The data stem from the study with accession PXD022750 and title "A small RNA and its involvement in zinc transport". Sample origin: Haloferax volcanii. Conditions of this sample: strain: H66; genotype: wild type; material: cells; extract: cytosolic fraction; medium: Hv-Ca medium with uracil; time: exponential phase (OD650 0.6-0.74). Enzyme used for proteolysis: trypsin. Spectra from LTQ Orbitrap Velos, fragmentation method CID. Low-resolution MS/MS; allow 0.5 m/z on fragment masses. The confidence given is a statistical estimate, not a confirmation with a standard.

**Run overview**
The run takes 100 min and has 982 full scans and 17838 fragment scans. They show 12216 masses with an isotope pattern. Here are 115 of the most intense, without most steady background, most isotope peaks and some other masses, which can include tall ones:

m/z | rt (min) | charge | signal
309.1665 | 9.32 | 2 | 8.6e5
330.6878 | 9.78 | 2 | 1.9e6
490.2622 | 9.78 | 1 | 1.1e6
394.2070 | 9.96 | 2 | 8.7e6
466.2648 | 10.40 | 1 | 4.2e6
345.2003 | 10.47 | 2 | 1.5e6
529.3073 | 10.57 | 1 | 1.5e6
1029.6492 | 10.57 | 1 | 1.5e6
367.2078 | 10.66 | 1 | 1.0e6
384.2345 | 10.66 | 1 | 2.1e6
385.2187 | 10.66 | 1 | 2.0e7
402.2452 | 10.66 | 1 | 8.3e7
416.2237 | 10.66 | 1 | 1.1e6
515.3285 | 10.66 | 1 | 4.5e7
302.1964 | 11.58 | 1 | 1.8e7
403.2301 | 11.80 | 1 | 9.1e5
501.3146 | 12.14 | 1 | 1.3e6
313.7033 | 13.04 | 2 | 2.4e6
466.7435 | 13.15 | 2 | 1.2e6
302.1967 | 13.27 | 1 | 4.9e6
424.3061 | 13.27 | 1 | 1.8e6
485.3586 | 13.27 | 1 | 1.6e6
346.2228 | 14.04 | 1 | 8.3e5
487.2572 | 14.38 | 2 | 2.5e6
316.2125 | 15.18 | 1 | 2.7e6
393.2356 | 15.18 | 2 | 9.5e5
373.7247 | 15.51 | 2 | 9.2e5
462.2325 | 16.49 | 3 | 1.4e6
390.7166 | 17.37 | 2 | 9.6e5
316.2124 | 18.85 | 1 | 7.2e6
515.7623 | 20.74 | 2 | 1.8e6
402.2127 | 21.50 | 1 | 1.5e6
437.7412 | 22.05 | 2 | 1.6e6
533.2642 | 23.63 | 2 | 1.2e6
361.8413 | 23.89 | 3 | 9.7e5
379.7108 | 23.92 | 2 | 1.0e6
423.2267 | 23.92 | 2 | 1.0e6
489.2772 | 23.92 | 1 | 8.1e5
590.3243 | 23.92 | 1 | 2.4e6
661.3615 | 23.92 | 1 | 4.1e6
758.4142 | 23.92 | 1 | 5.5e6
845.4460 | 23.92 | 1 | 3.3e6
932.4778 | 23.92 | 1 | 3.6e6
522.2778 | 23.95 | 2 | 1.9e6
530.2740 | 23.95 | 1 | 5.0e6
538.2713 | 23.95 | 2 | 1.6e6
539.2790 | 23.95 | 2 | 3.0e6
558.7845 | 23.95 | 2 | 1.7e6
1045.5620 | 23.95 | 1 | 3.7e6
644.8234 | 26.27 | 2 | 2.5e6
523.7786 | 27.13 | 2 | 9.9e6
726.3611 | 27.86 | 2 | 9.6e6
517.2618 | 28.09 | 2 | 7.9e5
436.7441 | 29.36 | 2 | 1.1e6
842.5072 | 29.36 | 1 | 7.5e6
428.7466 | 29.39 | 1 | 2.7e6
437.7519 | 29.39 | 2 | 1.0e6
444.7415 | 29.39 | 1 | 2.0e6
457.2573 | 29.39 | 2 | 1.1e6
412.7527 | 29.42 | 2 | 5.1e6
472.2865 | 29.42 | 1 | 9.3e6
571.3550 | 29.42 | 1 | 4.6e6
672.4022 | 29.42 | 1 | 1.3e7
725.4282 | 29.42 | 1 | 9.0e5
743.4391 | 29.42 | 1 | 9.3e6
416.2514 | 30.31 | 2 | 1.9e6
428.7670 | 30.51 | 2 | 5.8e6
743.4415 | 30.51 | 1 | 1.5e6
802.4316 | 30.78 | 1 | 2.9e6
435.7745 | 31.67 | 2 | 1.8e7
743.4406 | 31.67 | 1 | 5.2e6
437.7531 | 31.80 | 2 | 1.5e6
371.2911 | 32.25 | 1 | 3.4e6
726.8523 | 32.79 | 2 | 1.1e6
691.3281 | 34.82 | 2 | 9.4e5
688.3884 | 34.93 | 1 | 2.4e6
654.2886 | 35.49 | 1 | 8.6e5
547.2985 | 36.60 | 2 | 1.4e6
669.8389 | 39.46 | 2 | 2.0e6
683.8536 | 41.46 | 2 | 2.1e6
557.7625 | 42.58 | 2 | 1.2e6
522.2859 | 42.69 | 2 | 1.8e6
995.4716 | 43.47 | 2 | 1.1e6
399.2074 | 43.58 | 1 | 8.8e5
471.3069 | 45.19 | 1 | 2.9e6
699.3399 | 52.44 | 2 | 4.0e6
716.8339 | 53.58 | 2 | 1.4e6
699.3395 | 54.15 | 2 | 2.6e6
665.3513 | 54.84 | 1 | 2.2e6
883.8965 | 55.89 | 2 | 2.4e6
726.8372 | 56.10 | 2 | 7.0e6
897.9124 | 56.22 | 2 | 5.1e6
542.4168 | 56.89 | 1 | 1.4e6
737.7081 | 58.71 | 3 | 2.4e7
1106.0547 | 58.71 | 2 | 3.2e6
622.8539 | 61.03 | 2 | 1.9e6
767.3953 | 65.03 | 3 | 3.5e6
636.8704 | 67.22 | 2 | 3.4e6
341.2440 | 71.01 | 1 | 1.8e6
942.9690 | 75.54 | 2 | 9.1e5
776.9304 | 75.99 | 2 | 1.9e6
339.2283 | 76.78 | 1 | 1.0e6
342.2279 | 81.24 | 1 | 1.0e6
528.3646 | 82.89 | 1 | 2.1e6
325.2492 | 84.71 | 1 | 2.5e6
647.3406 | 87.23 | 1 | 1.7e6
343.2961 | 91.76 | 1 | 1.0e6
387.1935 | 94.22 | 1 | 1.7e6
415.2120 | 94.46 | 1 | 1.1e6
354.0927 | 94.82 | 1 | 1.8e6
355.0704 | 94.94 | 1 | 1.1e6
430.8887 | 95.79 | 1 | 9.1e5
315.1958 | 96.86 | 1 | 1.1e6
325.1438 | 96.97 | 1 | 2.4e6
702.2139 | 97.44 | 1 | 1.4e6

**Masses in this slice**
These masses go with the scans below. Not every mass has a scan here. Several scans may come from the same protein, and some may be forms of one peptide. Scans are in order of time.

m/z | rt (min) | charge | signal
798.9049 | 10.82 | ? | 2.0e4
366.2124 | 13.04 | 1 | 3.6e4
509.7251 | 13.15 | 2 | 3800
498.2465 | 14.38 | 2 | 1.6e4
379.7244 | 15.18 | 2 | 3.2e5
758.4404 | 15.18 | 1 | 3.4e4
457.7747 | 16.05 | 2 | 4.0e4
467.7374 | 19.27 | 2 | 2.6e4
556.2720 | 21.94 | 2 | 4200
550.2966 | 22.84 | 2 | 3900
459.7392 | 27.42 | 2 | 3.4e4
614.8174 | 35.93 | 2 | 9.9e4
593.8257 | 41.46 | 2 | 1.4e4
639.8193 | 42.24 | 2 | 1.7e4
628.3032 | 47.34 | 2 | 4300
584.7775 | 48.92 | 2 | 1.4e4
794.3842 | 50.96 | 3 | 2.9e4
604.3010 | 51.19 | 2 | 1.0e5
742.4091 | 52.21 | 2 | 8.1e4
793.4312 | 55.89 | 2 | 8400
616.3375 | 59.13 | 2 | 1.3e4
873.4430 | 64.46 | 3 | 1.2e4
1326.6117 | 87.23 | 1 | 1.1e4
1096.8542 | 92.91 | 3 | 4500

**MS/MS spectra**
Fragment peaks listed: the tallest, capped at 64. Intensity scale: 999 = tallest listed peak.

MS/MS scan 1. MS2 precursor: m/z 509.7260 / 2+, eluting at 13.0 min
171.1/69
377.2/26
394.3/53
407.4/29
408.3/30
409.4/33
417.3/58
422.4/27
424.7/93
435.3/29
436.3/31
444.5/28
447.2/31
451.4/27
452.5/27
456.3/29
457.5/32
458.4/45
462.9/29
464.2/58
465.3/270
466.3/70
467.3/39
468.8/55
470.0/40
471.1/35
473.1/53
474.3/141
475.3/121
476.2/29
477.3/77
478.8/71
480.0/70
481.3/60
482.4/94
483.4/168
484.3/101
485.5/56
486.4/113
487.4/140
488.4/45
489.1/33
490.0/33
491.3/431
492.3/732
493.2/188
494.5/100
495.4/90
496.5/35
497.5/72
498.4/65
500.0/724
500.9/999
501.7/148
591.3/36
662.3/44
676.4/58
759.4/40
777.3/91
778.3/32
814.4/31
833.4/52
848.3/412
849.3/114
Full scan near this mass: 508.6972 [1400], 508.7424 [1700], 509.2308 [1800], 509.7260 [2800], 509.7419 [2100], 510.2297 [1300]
Fragment annotation:
y4	435.3
y5	591.3
y6	662.3
y7	777.3
y8	848.3
y8^2	424.7
y9^2	474.3
b2	171.1
b8	814.4
b9^2 or y9-H2O^2	465.3
precursor-H2O^2	500.9
y7 isotope	778.3
y8 isotope	849.3
Putative peptide: AVADARDDDA, probability 99%
Protein: Nickel pincer cofactor biosynthesis protein LarB (larB, A0A6C0UNP2)

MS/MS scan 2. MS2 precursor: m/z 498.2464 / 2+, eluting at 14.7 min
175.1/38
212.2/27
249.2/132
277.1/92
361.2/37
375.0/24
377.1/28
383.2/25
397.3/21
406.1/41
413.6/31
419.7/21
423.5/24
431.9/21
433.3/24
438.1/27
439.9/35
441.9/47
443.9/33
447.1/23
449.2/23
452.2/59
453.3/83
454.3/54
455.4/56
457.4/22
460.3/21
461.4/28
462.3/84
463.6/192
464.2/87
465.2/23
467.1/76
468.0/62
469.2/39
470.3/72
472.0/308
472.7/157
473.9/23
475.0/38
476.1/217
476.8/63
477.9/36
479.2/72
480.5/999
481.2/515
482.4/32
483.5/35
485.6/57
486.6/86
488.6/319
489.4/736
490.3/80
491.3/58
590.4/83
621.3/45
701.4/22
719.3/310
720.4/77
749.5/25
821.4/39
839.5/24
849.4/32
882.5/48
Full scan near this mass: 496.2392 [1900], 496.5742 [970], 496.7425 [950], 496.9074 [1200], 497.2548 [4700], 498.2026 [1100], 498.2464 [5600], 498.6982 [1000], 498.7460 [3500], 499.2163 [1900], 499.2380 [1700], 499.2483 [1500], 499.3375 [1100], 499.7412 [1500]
Fragment annotation:
y1	175.1
y3	361.2
y4	462.3
y5	590.4
y6	719.3
y7	882.5
b2	277.1
b3	406.1
b7	821.4
y6-H2O	701.4
a2	249.2
precursor-H2O^2	489.4
y6 isotope	720.4
Putative peptide: IYEQTGER, probability 65%
Protein: Glucosyl-dolichyl phosphate glucuronosyltransferase (aglG, D4GYH3), if the peptide is right

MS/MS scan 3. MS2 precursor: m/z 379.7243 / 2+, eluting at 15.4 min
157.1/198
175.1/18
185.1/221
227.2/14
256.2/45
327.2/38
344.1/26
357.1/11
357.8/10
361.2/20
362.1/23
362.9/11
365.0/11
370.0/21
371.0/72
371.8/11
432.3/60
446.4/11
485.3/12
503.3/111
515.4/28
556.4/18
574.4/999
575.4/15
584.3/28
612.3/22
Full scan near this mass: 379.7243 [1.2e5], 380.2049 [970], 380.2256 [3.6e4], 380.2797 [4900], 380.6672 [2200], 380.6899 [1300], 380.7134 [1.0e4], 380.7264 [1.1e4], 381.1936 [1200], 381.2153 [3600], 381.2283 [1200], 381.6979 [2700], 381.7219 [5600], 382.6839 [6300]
Fragment annotation:
y4	432.3
y5	503.3
y6	574.4
b2	185.1
b3	256.2
b4	327.2
b7	612.3
a2	157.1
a7	584.3
precursor-H2O^2	371.0
y6 isotope	575.4
Putative peptide: ALAAGVEK, probability 99%
Protein: Large ribosomal subunit protein uL18 (rpl18, P50563)

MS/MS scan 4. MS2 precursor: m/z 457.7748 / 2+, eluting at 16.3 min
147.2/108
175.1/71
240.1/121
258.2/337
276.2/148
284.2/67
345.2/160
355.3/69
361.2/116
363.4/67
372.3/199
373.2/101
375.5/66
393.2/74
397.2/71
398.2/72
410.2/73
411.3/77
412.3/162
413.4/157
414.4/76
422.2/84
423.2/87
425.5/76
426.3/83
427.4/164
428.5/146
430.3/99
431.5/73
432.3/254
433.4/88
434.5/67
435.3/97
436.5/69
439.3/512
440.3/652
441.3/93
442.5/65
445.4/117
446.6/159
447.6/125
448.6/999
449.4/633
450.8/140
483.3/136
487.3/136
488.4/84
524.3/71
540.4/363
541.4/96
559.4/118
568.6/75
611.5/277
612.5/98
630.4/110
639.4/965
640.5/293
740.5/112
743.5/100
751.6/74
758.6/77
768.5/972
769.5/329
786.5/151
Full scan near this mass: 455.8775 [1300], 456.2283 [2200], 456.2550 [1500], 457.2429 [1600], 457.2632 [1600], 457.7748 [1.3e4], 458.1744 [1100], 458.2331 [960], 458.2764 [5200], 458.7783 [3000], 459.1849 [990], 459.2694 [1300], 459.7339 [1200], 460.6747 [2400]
Relative to scan 3, the neutral mass is about 156.10 Da heavier. The peaks in common include that scan's y4. Shifted by that mass: that scan's b3 to 412.3 (b4 here), b4 to 483.3 (b5 here), b7 to 768.5 (b8 here).
Fragment annotation:
y1	147.2
y2	276.2
y4	432.3
y8	758.6
b4	412.3
b5	483.3
b6	540.4
b7	639.4
b8	768.5
b8-NH3	751.6
a7	611.5
y8-H2O or a8	740.5
precursor-H2O^2	448.6
y4 isotope	433.4
b6 isotope	541.4
b7 isotope	640.5
b8 isotope	769.5
Putative peptide: RALAAGVEK, probability 99%
Protein: Large ribosomal subunit protein uL18 (rpl18, P50563)

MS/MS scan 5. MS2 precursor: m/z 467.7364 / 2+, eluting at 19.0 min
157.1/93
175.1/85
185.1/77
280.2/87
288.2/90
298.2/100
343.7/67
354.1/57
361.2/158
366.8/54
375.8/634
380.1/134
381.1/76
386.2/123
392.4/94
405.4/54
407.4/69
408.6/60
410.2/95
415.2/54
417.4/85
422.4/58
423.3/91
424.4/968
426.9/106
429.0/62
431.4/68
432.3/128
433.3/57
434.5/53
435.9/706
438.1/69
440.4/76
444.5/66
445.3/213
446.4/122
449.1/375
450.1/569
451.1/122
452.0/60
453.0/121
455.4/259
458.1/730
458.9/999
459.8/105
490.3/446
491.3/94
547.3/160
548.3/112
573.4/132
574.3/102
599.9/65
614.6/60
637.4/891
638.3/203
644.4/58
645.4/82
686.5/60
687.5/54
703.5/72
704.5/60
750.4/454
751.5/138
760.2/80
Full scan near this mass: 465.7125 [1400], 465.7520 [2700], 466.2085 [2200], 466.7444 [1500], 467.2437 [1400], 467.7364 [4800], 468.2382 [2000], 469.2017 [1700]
Fragment annotation:
y1	175.1
y3	361.2
y4	490.3
y5	637.4
y6	750.4
y6^2	375.8
y7^2	424.4
b2	185.1
b3	298.2
b4	445.3
b3-H2O	280.2
a2 or y1-H2O	157.1
precursor-H2O^2	458.9
y4 isotope	491.3
y5 isotope	638.3
y6 isotope	751.5
Putative peptide: SPIM(ox)ESVR, probability 99%
Protein: Phosphoribosylformylglycinamidine synthase subunit PurQ (purQ, A0A558G9B9)

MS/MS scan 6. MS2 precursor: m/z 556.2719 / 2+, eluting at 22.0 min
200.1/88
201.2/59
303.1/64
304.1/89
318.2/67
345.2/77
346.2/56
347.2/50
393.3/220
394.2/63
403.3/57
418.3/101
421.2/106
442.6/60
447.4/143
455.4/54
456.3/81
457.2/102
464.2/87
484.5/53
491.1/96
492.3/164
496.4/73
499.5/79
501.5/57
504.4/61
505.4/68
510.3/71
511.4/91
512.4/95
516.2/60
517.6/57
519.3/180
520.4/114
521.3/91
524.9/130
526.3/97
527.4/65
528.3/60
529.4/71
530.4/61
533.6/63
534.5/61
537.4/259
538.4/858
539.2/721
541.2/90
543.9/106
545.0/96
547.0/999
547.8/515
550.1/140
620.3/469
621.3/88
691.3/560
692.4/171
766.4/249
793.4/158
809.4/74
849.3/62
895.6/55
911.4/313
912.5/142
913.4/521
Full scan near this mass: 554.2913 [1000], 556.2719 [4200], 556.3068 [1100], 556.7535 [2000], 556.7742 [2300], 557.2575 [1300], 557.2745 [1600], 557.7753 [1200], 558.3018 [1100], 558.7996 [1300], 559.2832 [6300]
Fragment annotation:
y3	303.1
y4	418.3
y5	519.3
y6	620.3
y7	691.3
y9	911.4
y9^2	456.3
b4	421.2
b5	492.3
b8	809.4
y9-H2O^2	447.4
b4-H2O	403.3
a4	393.3
precursor-H2O^2	547.0
y6 isotope	621.3
y7 isotope	692.4
y9 isotope	912.5
Putative peptide: LSGYATTDAGR, probability 99%
Protein: Nickel pincer cofactor biosynthesis protein LarB (larB, A0A6C0UNP2)

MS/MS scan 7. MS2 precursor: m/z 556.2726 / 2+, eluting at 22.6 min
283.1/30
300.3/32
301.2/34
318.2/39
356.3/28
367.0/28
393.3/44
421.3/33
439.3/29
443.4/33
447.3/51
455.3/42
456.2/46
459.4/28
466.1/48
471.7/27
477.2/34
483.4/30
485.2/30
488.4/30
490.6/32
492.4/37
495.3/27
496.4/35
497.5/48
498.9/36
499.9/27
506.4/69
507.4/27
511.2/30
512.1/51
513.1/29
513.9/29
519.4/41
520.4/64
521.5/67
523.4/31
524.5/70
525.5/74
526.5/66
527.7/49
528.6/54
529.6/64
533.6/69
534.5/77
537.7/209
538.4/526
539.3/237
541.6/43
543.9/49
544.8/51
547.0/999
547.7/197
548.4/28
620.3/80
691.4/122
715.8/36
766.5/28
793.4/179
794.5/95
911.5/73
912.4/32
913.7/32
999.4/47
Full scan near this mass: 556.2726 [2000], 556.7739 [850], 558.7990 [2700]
The same precursor as scan 6. Shared peaks include that scan's b4, b5, y5, y6, y7 and y9.
Fragment annotation:
y5	519.4
y6	620.3
y7	691.4
y9	911.5
b4	421.3
b5	492.4
a4	393.3
precursor-H2O^2	547.0
y9 isotope	912.4
Putative peptide: LSGYATTDAGR, probability 99%
Protein: Nickel pincer cofactor biosynthesis protein LarB (larB, A0A6C0UNP2)

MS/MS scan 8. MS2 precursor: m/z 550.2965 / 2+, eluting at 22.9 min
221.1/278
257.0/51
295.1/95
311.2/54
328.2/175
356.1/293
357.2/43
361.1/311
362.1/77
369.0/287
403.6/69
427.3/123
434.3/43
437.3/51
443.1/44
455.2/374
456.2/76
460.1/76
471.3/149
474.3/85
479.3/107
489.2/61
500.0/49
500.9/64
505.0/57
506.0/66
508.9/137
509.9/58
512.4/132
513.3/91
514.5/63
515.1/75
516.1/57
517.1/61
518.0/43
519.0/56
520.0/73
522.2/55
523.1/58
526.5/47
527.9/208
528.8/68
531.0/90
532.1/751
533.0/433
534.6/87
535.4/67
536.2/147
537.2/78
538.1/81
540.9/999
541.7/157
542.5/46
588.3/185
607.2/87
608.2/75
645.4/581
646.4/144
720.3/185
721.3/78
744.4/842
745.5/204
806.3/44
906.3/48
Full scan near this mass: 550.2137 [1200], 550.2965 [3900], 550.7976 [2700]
Fragment annotation:
y4	460.1
y6	588.3
y6^2	295.1
y7	645.4
y8	744.4
y11^2	479.3
b4	257.0
b5	356.1
b6	455.2
b7	512.4
y4-NH3	443.1
b6-H2O	437.3
a5 or y3-NH3	328.2
precursor-H2O^2	540.9
b5 isotope	357.2
b6 isotope	456.2
y7 isotope	646.4
y8 isotope	745.5
Putative peptide: AAGGVVGGADVAR, probability 99%
Protein: Glycerol-3-phosphate dehydrogenase subunit B (glpB1, D4GYI3)

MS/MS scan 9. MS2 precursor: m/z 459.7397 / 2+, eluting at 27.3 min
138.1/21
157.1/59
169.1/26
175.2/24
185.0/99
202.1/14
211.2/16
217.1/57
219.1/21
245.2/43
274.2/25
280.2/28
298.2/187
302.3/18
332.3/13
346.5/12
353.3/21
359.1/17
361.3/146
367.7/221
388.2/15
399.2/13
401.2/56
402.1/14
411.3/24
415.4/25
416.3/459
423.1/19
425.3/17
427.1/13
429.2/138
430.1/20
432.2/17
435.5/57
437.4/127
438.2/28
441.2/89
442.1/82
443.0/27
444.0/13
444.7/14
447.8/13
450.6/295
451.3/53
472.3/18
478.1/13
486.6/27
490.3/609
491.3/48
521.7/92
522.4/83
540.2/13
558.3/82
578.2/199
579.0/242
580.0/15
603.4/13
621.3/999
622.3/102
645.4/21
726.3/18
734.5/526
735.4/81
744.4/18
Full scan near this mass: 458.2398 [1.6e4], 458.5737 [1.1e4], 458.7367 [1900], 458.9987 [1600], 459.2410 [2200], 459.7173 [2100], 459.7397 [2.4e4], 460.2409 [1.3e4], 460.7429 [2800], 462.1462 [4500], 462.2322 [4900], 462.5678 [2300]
Compared with scan 5, the neutral mass is about 15.99 Da lighter. Shared peaks include scan 5's b2, b3, y1, y3 and y4. Shifted by that mass, divided by the ion's charge: scan 5's b4 to 429.2, y5 to 621.3, y6 to 734.5, y6^2 to 367.7, y7^2 to 416.3.
Fragment annotation:
y1	175.2
y2	274.2
y3	361.3
y4	490.3
y5	621.3
y6	734.5
y6^2	367.7
y7^2	416.3
b2	185.0
b3	298.2
b4	429.2
b5	558.3
b6	645.4
b3-H2O	280.2
b4-H2O	411.3
a4	401.2
b4 isotope	430.1
y4 isotope	491.3
y5 isotope	622.3
y6 isotope	735.4
Putative peptide: SPIMESVR, probability 99%
Protein: Phosphoribosylformylglycinamidine synthase subunit PurQ (purQ, A0A558G9B9)

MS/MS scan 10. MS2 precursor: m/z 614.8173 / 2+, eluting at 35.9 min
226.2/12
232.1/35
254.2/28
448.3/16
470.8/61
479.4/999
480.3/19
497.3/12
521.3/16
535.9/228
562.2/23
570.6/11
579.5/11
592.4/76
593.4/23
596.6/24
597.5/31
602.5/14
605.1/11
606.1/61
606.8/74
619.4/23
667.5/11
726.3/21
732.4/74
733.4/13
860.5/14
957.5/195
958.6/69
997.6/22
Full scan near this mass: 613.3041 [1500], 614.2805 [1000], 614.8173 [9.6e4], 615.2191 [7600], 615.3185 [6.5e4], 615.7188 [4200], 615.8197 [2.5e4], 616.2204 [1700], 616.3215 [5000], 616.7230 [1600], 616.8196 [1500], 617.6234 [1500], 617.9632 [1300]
Fragment annotation:
y2	232.1
y4	448.3
y5	562.2
y6	619.4
y7	732.4
y9	957.5
y10^2	535.9
b5	497.3
b7	667.5
b10	997.6
b3-H2O	254.2
b6-H2O	592.4
y9^2 or b5-H2O	479.4
precursor-H2O^2	606.1
y7 isotope	733.4
y9 isotope	958.6
Putative peptide: ASLPQLGNTDGR, probability 99%
Protein: Phosphoribosylformylglycinamidine synthase subunit PurQ (purQ, A0A558G9B9)

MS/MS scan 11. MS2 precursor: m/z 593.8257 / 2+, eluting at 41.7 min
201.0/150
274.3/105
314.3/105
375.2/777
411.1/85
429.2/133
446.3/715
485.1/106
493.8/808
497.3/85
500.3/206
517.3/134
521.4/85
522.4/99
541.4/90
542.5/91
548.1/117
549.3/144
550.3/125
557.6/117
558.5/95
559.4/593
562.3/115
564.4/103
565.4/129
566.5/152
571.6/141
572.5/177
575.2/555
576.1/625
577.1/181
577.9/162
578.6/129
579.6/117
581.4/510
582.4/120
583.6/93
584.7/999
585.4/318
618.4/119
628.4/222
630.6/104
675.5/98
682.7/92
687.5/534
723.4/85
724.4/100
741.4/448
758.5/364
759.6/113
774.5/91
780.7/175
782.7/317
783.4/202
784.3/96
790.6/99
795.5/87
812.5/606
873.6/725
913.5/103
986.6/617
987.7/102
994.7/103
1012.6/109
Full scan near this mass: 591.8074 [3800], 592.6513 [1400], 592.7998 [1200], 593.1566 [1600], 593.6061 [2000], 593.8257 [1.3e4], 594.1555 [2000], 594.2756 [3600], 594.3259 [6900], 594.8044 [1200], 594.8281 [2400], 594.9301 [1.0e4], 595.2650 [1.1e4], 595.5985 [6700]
Fragment annotation:
y2	274.3
y3	375.2
y4	446.3
y5	559.4
y6	687.5
y7	758.5
y8	873.6
y9	986.6
y9^2	493.8
b2	201.0
b3	314.3
b4	429.2
b5	500.3
b6	628.4
b7	741.4
b8	812.5
b9	913.5
b10	1012.6
y5-H2O	541.4
b7-H2O	723.4
b7-NH3	724.4
b8-NH3	795.5
precursor-H2O^2	584.7
y7 isotope	759.6
y9 isotope	987.7
Putative peptide: AELDAQLATVR, probability 99%
Protein: Helix-turn-helix domain-containing protein (FQA18_09180, A0A558GAX7)

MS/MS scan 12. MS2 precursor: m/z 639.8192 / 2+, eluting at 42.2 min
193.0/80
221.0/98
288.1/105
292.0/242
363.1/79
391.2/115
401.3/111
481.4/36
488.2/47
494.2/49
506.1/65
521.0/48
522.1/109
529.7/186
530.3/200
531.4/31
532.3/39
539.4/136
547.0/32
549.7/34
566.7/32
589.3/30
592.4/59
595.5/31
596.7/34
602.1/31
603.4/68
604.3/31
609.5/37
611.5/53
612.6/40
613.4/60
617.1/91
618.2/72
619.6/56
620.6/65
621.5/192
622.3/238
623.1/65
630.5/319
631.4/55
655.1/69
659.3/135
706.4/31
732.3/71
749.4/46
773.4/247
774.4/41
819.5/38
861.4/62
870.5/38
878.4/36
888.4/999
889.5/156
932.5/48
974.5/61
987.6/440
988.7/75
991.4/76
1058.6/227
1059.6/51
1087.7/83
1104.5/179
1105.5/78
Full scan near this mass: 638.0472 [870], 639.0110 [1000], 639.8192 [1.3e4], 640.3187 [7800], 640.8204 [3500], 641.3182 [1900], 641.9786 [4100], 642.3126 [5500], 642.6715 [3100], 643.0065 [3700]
Fragment annotation:
y2	288.1
y3	401.3
y4	530.3
y5	659.3
y6	773.4
y7	888.4
y8	987.6
y8^2	494.2
y9	1058.6
y9^2	529.7
b2	221.0
b3	292.0
b4	391.2
b5	506.1
b7	749.4
b8	878.4
b9	991.4
b10	1104.5
y7-H2O	870.5
b5-H2O	488.2
b7-NH3	732.3
b8-NH3	861.4
a2	193.0
precursor-H2O^2	630.5
y4 isotope	531.4
y6 isotope	774.4
y7 isotope	889.5
y8 isotope	988.7
y9 isotope	1059.6
b10 isotope	1105.5
Putative peptide: GYAVDNEELIR, probability 99%
Protein: Helix-turn-helix domain-containing protein (FQA18_09180, A0A558GAX7)

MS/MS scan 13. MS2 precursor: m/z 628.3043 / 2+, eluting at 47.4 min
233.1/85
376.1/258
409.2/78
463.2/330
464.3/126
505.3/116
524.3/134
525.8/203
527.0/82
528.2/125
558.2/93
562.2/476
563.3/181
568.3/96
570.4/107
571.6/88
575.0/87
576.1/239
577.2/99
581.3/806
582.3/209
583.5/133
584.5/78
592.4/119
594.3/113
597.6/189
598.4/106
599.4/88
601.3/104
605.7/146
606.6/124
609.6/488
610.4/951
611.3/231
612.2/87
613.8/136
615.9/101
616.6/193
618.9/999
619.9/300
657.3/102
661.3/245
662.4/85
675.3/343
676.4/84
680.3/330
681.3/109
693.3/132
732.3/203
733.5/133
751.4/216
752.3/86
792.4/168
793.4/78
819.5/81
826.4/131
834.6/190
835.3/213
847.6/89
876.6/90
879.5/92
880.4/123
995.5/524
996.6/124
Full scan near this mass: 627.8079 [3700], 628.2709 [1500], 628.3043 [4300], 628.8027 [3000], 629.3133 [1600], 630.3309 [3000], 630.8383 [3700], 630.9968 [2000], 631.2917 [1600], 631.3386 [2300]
Fragment annotation:
y3	409.2
y4	524.3
y5	581.3
y6	680.3
y7	751.4
y8	880.4
y9	995.5
b3	376.1
b4	505.3
b6	675.3
b7	732.3
b5-H2O	558.2
b6-H2O	657.3
a2	233.1
precursor-H2O^2	618.9
y5 isotope	582.3
b6 isotope	676.4
y6 isotope	681.3
y7 isotope	752.3
y9 isotope	996.6
Putative peptide: IFDEAVGDAYR, probability 99%
Protein: Glycerol-3-phosphate dehydrogenase subunit B (glpB1, D4GYI3)

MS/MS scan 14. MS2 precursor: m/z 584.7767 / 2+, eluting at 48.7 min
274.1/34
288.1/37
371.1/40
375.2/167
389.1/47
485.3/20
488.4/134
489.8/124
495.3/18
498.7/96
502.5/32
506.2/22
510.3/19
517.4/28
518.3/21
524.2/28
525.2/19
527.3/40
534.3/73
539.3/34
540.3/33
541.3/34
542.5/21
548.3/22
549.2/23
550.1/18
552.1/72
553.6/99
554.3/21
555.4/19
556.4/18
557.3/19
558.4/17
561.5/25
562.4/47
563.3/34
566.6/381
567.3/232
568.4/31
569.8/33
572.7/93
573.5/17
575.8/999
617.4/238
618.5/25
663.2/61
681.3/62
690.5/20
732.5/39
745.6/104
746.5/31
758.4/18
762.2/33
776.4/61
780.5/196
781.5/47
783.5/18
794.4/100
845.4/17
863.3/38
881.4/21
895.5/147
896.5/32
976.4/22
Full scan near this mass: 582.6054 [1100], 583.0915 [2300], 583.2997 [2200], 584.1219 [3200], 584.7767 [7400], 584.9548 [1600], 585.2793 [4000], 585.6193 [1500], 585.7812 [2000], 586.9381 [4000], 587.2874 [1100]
Fragment annotation:
y2	288.1
y3	375.2
y4	488.4
y5	617.4
y6	780.5
y7	895.5
y8^2	498.7
y9^2	527.3
b3	274.1
b4	389.1
b5	552.1
b6	681.3
b7	794.4
b8	881.4
y8-H2O^2	489.8
b4-H2O	371.1
b5-H2O	534.3
b6-H2O	663.2
b7-H2O	776.4
b8-H2O	863.3
b9-H2O	976.4
a5	524.2
precursor-H2O^2	575.8
y5 isotope	618.5
y6 isotope	781.5
y7 isotope	896.5
Putative peptide: DGTDYELSLR, probability 99%
Protein: Helix-turn-helix domain-containing protein (FQA18_09180, A0A558GAX7)

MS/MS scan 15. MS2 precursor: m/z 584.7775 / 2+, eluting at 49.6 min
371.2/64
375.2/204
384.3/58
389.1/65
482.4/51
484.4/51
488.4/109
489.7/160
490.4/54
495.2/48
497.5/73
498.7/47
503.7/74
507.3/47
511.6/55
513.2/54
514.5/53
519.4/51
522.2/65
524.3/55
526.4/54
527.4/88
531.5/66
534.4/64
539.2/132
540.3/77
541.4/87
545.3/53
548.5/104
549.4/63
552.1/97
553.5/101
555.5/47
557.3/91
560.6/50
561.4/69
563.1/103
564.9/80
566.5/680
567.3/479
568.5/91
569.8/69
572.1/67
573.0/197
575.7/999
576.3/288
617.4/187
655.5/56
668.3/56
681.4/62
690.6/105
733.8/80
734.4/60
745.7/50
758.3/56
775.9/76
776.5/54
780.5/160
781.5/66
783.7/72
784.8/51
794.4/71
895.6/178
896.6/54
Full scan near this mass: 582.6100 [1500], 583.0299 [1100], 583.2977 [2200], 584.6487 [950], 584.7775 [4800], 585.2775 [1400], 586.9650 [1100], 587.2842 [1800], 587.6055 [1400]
The same precursor as scan 14. The peaks in common include scan 14's b6, b7, y3, y4, y5, y6, y7 and y9^2.
Fragment annotation:
y3	375.2
y4	488.4
y5	617.4
y6	780.5
y7	895.6
y9^2	527.4
b4	389.1
b5	552.1
b6	681.4
b7	794.4
b4-H2O	371.2
a5	524.3
precursor-H2O^2	575.7
y6 isotope	781.5
y7 isotope	896.6
Putative peptide: DGTDYELSLR, probability 99%
Protein: Helix-turn-helix domain-containing protein (FQA18_09180, A0A558GAX7)

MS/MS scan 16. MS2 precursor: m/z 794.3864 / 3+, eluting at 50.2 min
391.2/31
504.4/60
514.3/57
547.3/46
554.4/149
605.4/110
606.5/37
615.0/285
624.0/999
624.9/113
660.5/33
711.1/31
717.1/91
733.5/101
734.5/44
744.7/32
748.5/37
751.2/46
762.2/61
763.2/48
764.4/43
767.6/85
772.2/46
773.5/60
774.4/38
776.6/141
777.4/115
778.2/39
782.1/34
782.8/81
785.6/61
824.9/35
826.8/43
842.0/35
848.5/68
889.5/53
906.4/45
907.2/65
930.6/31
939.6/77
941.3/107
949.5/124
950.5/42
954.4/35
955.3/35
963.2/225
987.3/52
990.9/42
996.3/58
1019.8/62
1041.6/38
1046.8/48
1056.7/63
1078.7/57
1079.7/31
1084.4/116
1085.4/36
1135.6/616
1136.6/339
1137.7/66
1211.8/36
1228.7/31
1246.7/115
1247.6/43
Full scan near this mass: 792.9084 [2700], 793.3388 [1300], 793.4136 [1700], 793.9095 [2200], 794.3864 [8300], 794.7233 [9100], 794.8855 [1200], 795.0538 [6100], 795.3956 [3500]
Fragment annotation:
y3	391.2
y4	504.4
y5	605.4
y6	733.5
y7	848.5
y8	949.5
y9	1078.7
y11	1246.7
y11^2	624.0
y15^2	842.0
y16^2	906.4
y17^2	963.2
y19^2	1084.4
b10	1135.6
b13^2	717.1
b14^2	767.6
b17^2	939.6
y11-H2O^2	615.0
y5 isotope	606.5
y6 isotope	734.5
y8 isotope	950.5
y9 isotope	1079.7
b10 isotope	1136.6
y11 isotope	1247.6
Putative peptide: VDEIIEEHGLPAETDQTITDR, probability 99%
Protein: Helix-turn-helix domain-containing protein (FQA18_09180, A0A558GAX7)

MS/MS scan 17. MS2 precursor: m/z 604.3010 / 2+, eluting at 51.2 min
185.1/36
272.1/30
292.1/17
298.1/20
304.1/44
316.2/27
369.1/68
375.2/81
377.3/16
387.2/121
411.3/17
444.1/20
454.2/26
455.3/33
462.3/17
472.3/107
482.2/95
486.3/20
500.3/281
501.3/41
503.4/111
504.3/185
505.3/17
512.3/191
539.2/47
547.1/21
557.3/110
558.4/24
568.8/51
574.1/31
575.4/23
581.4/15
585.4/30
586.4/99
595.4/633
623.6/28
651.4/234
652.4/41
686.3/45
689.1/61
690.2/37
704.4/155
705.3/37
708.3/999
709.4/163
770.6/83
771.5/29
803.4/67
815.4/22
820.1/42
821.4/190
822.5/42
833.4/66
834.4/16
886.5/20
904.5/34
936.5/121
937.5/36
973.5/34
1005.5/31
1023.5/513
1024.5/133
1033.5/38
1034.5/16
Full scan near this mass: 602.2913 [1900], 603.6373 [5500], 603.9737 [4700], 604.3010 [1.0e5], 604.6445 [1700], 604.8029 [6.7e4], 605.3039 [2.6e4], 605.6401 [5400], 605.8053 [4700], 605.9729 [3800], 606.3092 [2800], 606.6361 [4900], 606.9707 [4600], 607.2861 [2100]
Fragment annotation:
y2	304.1
y3	375.2
y4	504.3
y5	651.4
y6	708.3
y7	821.4
y8	936.5
y9	1023.5
y9^2	512.3
y10^2	568.8
b2	185.1
b3	272.1
b4	387.2
b5	500.3
b6	557.3
b7	704.4
b8	833.4
b9	904.5
b10	1033.5
y7-H2O	803.4
y9-H2O^2	503.4
b4-H2O	369.1
b5-H2O	482.2
b6-H2O	539.2
b7-H2O	686.3
b8-H2O	815.4
a5	472.3
precursor-H2O^2	595.4
b5 isotope	501.3
y4 isotope	505.3
b6 isotope	558.4
y5 isotope	652.4
b7 isotope	705.3
y6 isotope	709.4
y7 isotope	822.5
b8 isotope	834.4
y8 isotope	937.5
y9 isotope	1024.5
b10 isotope	1034.5
Putative peptide: ALSDLGFEAER, probability 99%
Protein: Phosphoribosylformylglycinamidine synthase subunit PurQ (purQ, A0A558G9B9)

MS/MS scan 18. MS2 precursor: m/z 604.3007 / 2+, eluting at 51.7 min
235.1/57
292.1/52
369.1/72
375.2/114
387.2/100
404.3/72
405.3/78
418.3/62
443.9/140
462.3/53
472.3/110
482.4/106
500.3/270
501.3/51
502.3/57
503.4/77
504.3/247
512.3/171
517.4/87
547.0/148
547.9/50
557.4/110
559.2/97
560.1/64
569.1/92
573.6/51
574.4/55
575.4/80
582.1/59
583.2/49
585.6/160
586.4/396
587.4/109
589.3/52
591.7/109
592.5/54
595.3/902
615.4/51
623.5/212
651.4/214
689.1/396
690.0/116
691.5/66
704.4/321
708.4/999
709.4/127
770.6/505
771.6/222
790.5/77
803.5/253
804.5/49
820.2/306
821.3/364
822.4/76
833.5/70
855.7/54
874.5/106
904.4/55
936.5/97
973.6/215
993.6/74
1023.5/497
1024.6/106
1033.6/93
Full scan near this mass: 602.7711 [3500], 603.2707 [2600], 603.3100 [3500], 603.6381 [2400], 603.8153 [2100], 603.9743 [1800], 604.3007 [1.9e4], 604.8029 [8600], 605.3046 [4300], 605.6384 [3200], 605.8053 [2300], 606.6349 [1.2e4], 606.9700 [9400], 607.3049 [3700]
The same precursor as scan 17 and at about the same time. The peaks in common include scan 17's y4, y5, y6, y7, y8, y9, y9^2 and y10^2.
Fragment annotation:
y3	375.2
y4	504.3
y5	651.4
y6	708.4
y7	821.3
y8	936.5
y9	1023.5
y9^2	512.3
y10^2	569.1
b4	387.2
b5	500.3
b6	557.4
b7	704.4
b8	833.5
b9	904.4
b10	1033.6
y7-H2O	803.5
b5-H2O	482.4
a5	472.3
precursor-H2O^2	595.3
b5 isotope	501.3
y6 isotope	709.4
y7 isotope	822.4
y9 isotope	1024.6
Putative peptide: ALSDLGFEAER, probability 99%
Protein: Phosphoribosylformylglycinamidine synthase subunit PurQ (purQ, A0A558G9B9)

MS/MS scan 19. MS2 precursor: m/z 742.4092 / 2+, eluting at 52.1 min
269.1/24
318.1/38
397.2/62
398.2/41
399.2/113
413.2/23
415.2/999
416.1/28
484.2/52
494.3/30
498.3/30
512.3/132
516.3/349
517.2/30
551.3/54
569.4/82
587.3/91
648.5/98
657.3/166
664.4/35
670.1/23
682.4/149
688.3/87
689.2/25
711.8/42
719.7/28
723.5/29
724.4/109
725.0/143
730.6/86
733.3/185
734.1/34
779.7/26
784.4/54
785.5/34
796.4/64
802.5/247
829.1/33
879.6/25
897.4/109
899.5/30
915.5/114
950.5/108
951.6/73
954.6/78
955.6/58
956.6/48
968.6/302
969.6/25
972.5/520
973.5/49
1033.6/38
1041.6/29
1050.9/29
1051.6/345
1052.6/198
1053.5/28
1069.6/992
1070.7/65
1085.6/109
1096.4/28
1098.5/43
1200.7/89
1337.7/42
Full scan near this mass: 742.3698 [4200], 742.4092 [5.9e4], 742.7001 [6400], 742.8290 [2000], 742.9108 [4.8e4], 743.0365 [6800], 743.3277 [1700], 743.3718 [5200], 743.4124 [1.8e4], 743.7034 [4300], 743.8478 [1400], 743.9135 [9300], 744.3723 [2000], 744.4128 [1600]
Fragment annotation:
y3	318.1
y4	415.2
y5	516.3
y6	587.3
y7	688.3
y8	802.5
y9	915.5
y10	972.5
y11	1085.6
y12	1200.7
y13^2	657.3
b4	399.2
b5	512.3
b6	569.4
b7	682.4
b8	796.4
b10	968.6
b11	1069.6
b14	1337.7
y4-H2O	397.2
y5-H2O	498.3
y8-H2O	784.4
y10-H2O	954.6
y13-H2O^2	648.5
b5-H2O	494.3
b6-H2O	551.3
b7-H2O	664.4
b9-H2O	879.6
b10-H2O	950.5
b11-H2O	1051.6
a5	484.2
a11	1041.6
b9 or y9-H2O	897.4
precursor-H2O^2	733.3
y4 isotope	416.1
y5 isotope	517.2
y7 isotope	689.2
y8-H2O isotope	785.5
y10-H2O isotope	955.6
b10 isotope	969.6
y10 isotope	973.5
b11 isotope	1070.7
Putative peptide: AVLDIGLNTATPGNK, probability 99%
Protein: Large ribosomal subunit protein uL18 (rpl18, P50563)

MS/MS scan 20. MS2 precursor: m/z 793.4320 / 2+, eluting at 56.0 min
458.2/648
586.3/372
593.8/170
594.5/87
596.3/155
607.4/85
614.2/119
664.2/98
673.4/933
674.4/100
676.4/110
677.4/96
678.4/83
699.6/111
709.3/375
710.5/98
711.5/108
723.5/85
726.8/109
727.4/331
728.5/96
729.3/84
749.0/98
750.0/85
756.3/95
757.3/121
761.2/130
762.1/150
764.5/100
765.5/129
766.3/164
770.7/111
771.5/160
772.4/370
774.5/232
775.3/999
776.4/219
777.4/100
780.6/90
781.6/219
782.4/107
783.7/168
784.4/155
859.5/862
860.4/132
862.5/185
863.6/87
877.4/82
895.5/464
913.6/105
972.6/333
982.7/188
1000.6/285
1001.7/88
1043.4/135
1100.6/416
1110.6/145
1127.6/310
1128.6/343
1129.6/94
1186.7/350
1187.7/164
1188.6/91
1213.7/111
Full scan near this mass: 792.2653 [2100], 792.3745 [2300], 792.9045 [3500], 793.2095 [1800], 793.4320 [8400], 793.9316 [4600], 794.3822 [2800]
Fragment annotation:
y4	458.2
y5	586.3
y6	673.4
y7	772.4
y8	859.5
y9	972.6
y11	1100.6
y12	1213.7
y12^2	607.4
b7	614.2
b8	727.4
b11	1000.6
b12	1128.6
b7-H2O	596.3
b10-H2O	895.5
b12-H2O	1110.6
precursor-H2O^2	784.4
y6 isotope	674.4
b8 isotope	728.5
y8 isotope	860.4
b11 isotope	1001.7
b12 isotope	1129.6
Putative peptide: DGTVLGAISVSQPVSR, probability 99%
Protein: Helix-turn-helix domain-containing protein (FQA18_09180, A0A558GAX7)

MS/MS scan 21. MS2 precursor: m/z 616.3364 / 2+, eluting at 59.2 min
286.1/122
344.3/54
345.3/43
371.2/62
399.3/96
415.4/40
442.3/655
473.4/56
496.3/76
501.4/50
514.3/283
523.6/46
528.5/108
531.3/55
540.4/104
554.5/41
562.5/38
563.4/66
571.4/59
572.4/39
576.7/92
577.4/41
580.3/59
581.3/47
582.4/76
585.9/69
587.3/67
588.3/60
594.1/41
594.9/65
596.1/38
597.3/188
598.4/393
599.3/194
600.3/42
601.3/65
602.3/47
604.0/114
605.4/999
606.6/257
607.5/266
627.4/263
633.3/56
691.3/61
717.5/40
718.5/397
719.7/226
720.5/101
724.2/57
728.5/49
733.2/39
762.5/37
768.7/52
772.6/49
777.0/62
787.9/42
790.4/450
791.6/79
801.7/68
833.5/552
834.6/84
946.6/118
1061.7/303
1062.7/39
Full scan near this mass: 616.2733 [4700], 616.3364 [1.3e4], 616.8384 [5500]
Fragment annotation:
y4	442.3
y5	605.4
y6	718.5
y7	833.5
y8	946.6
y9	1061.7
y9^2	531.3
b3	286.1
b4	399.3
b5	514.3
b6	627.4
b7	790.4
y5-H2O	587.3
b5-H2O	496.3
a4	371.2
a7	762.5
precursor-H2O^2	607.5
b7 isotope	791.6
y7 isotope	834.6
y9 isotope	1062.7
Putative peptide: AVDLDIYPGLR, probability 99%
Protein: Helix-turn-helix domain-containing protein (FQA18_09180, A0A558GAX7)

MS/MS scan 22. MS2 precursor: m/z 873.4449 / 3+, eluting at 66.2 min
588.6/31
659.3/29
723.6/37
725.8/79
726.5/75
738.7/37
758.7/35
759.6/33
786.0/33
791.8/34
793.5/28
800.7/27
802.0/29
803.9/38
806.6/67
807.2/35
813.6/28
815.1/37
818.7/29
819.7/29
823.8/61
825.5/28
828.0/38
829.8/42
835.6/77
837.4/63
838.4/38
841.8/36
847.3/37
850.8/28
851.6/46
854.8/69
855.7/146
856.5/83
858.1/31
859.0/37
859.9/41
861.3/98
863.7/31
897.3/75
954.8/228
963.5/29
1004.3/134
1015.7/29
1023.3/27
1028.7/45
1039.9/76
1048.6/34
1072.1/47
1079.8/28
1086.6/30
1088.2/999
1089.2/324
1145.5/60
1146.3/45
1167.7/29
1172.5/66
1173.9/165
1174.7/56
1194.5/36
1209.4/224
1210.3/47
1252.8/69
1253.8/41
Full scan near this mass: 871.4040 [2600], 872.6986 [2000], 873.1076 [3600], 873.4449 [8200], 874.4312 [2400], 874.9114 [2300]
Fragment annotation:
y17^2	954.8
y18^2	1004.3
y20^2	1088.2
y22^2	1173.9
y23^2	1209.4
b9	825.5
Putative peptide: ISAGNPAVDFEADTGRVETVVVDQK isolated at M+1, probability 95%
Protein: Glycerol-3-phosphate dehydrogenase subunit B (glpB1, D4GYI3)

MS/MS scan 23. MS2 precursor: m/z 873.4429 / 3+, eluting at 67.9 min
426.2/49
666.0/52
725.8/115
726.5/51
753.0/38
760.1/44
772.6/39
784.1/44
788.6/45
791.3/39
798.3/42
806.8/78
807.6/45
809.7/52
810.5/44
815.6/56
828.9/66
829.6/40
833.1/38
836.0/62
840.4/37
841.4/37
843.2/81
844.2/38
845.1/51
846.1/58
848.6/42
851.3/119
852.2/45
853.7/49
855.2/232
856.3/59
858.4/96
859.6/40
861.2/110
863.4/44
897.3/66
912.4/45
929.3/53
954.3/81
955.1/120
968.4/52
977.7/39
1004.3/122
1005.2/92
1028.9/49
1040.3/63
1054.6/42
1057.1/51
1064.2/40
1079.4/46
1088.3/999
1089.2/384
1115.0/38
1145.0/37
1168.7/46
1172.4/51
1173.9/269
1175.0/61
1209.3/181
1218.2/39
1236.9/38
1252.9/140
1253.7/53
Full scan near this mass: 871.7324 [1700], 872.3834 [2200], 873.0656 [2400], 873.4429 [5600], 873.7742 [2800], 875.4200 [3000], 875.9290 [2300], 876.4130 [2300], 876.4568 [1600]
Fragment annotation:
y12^2	666.0
y18^2	1004.3
y20^2	1088.3
y20^3	725.8
y22^2	1173.9
y23^2	1209.3
y24^2	1252.9
b17^2	851.3
b5-NH3	426.2
y17^2 or b10-H2O	954.3
Putative peptide: ISAGNPAVDFEADTGRVETVVVDQK isolated at M+1, probability 98%
Protein: Glycerol-3-phosphate dehydrogenase subunit B (glpB1, D4GYI3)

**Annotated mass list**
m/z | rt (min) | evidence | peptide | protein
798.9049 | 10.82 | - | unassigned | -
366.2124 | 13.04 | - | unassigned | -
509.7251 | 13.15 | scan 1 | AVADARDDDA | larB
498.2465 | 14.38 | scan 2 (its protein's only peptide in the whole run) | IYEQTGER (uncertain) | aglG, if the peptide is right (rests on one peptide)
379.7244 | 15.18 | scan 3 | ALAAGVEK | rpl18
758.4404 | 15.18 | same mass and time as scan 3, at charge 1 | ALAAGVEK | rpl18
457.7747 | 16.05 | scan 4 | RALAAGVEK | rpl18
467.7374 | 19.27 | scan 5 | SPIM(ox)ESVR | purQ
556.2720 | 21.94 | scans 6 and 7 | LSGYATTDAGR | larB
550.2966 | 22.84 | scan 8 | AAGGVVGGADVAR | glpB1
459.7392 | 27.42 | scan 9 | SPIMESVR | purQ
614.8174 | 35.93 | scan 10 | ASLPQLGNTDGR | purQ
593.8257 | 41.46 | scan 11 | AELDAQLATVR | Helix-turn-helix domain-containing protein (A0A558GAX7)
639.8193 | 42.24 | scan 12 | GYAVDNEELIR | Helix-turn-helix domain-containing protein (A0A558GAX7)
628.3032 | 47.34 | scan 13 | IFDEAVGDAYR | glpB1
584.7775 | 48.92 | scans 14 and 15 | DGTDYELSLR | Helix-turn-helix domain-containing protein (A0A558GAX7)
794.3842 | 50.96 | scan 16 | VDEIIEEHGLPAETDQTITDR | Helix-turn-helix domain-containing protein (A0A558GAX7)
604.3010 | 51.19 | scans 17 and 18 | ALSDLGFEAER | purQ
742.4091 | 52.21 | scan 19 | AVLDIGLNTATPGNK | rpl18
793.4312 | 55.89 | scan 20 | DGTVLGAISVSQPVSR | Helix-turn-helix domain-containing protein (A0A558GAX7)
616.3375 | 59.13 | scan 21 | AVDLDIYPGLR | Helix-turn-helix domain-containing protein (A0A558GAX7)
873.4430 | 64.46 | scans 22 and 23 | ISAGNPAVDFEADTGRVETVVVDQK isolated at M+1 | glpB1
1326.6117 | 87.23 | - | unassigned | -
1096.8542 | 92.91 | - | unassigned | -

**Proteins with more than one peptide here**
- Scans 1, 6 and 7: 2 peptides of Nickel pincer cofactor biosynthesis protein LarB (larB, A0A6C0UNP2). These scans cover residues 22-32 and 244-253 of its 253 residues.
- Scans 3, 4 and 19: 3 peptides of Large ribosomal subunit protein uL18 (rpl18, P50563). These scans cover residues 92-115 of its 184 residues.
- Scans 5, 9, 10, 17 and 18: 3 peptides of Phosphoribosylformylglycinamidine synthase subunit PurQ (purQ, A0A558G9B9). These scans cover residues 19-29, 64-71 and 205-216 of its 224 residues.
- Scans 8, 13, 22 and 23: 3 peptides of Glycerol-3-phosphate dehydrogenase subunit B (glpB1, D4GYI3). These scans cover residues 89-99, 275-299 and 385-397 of its 422 residues.
- Scans 11, 12, 14, 15, 16, 20 and 21: 6 peptides of Helix-turn-helix domain-containing protein (FQA18_09180, A0A558GAX7). These scans cover residues 60-69, 123-133, 154-185, 188-198 and 211-226 of its 253 residues.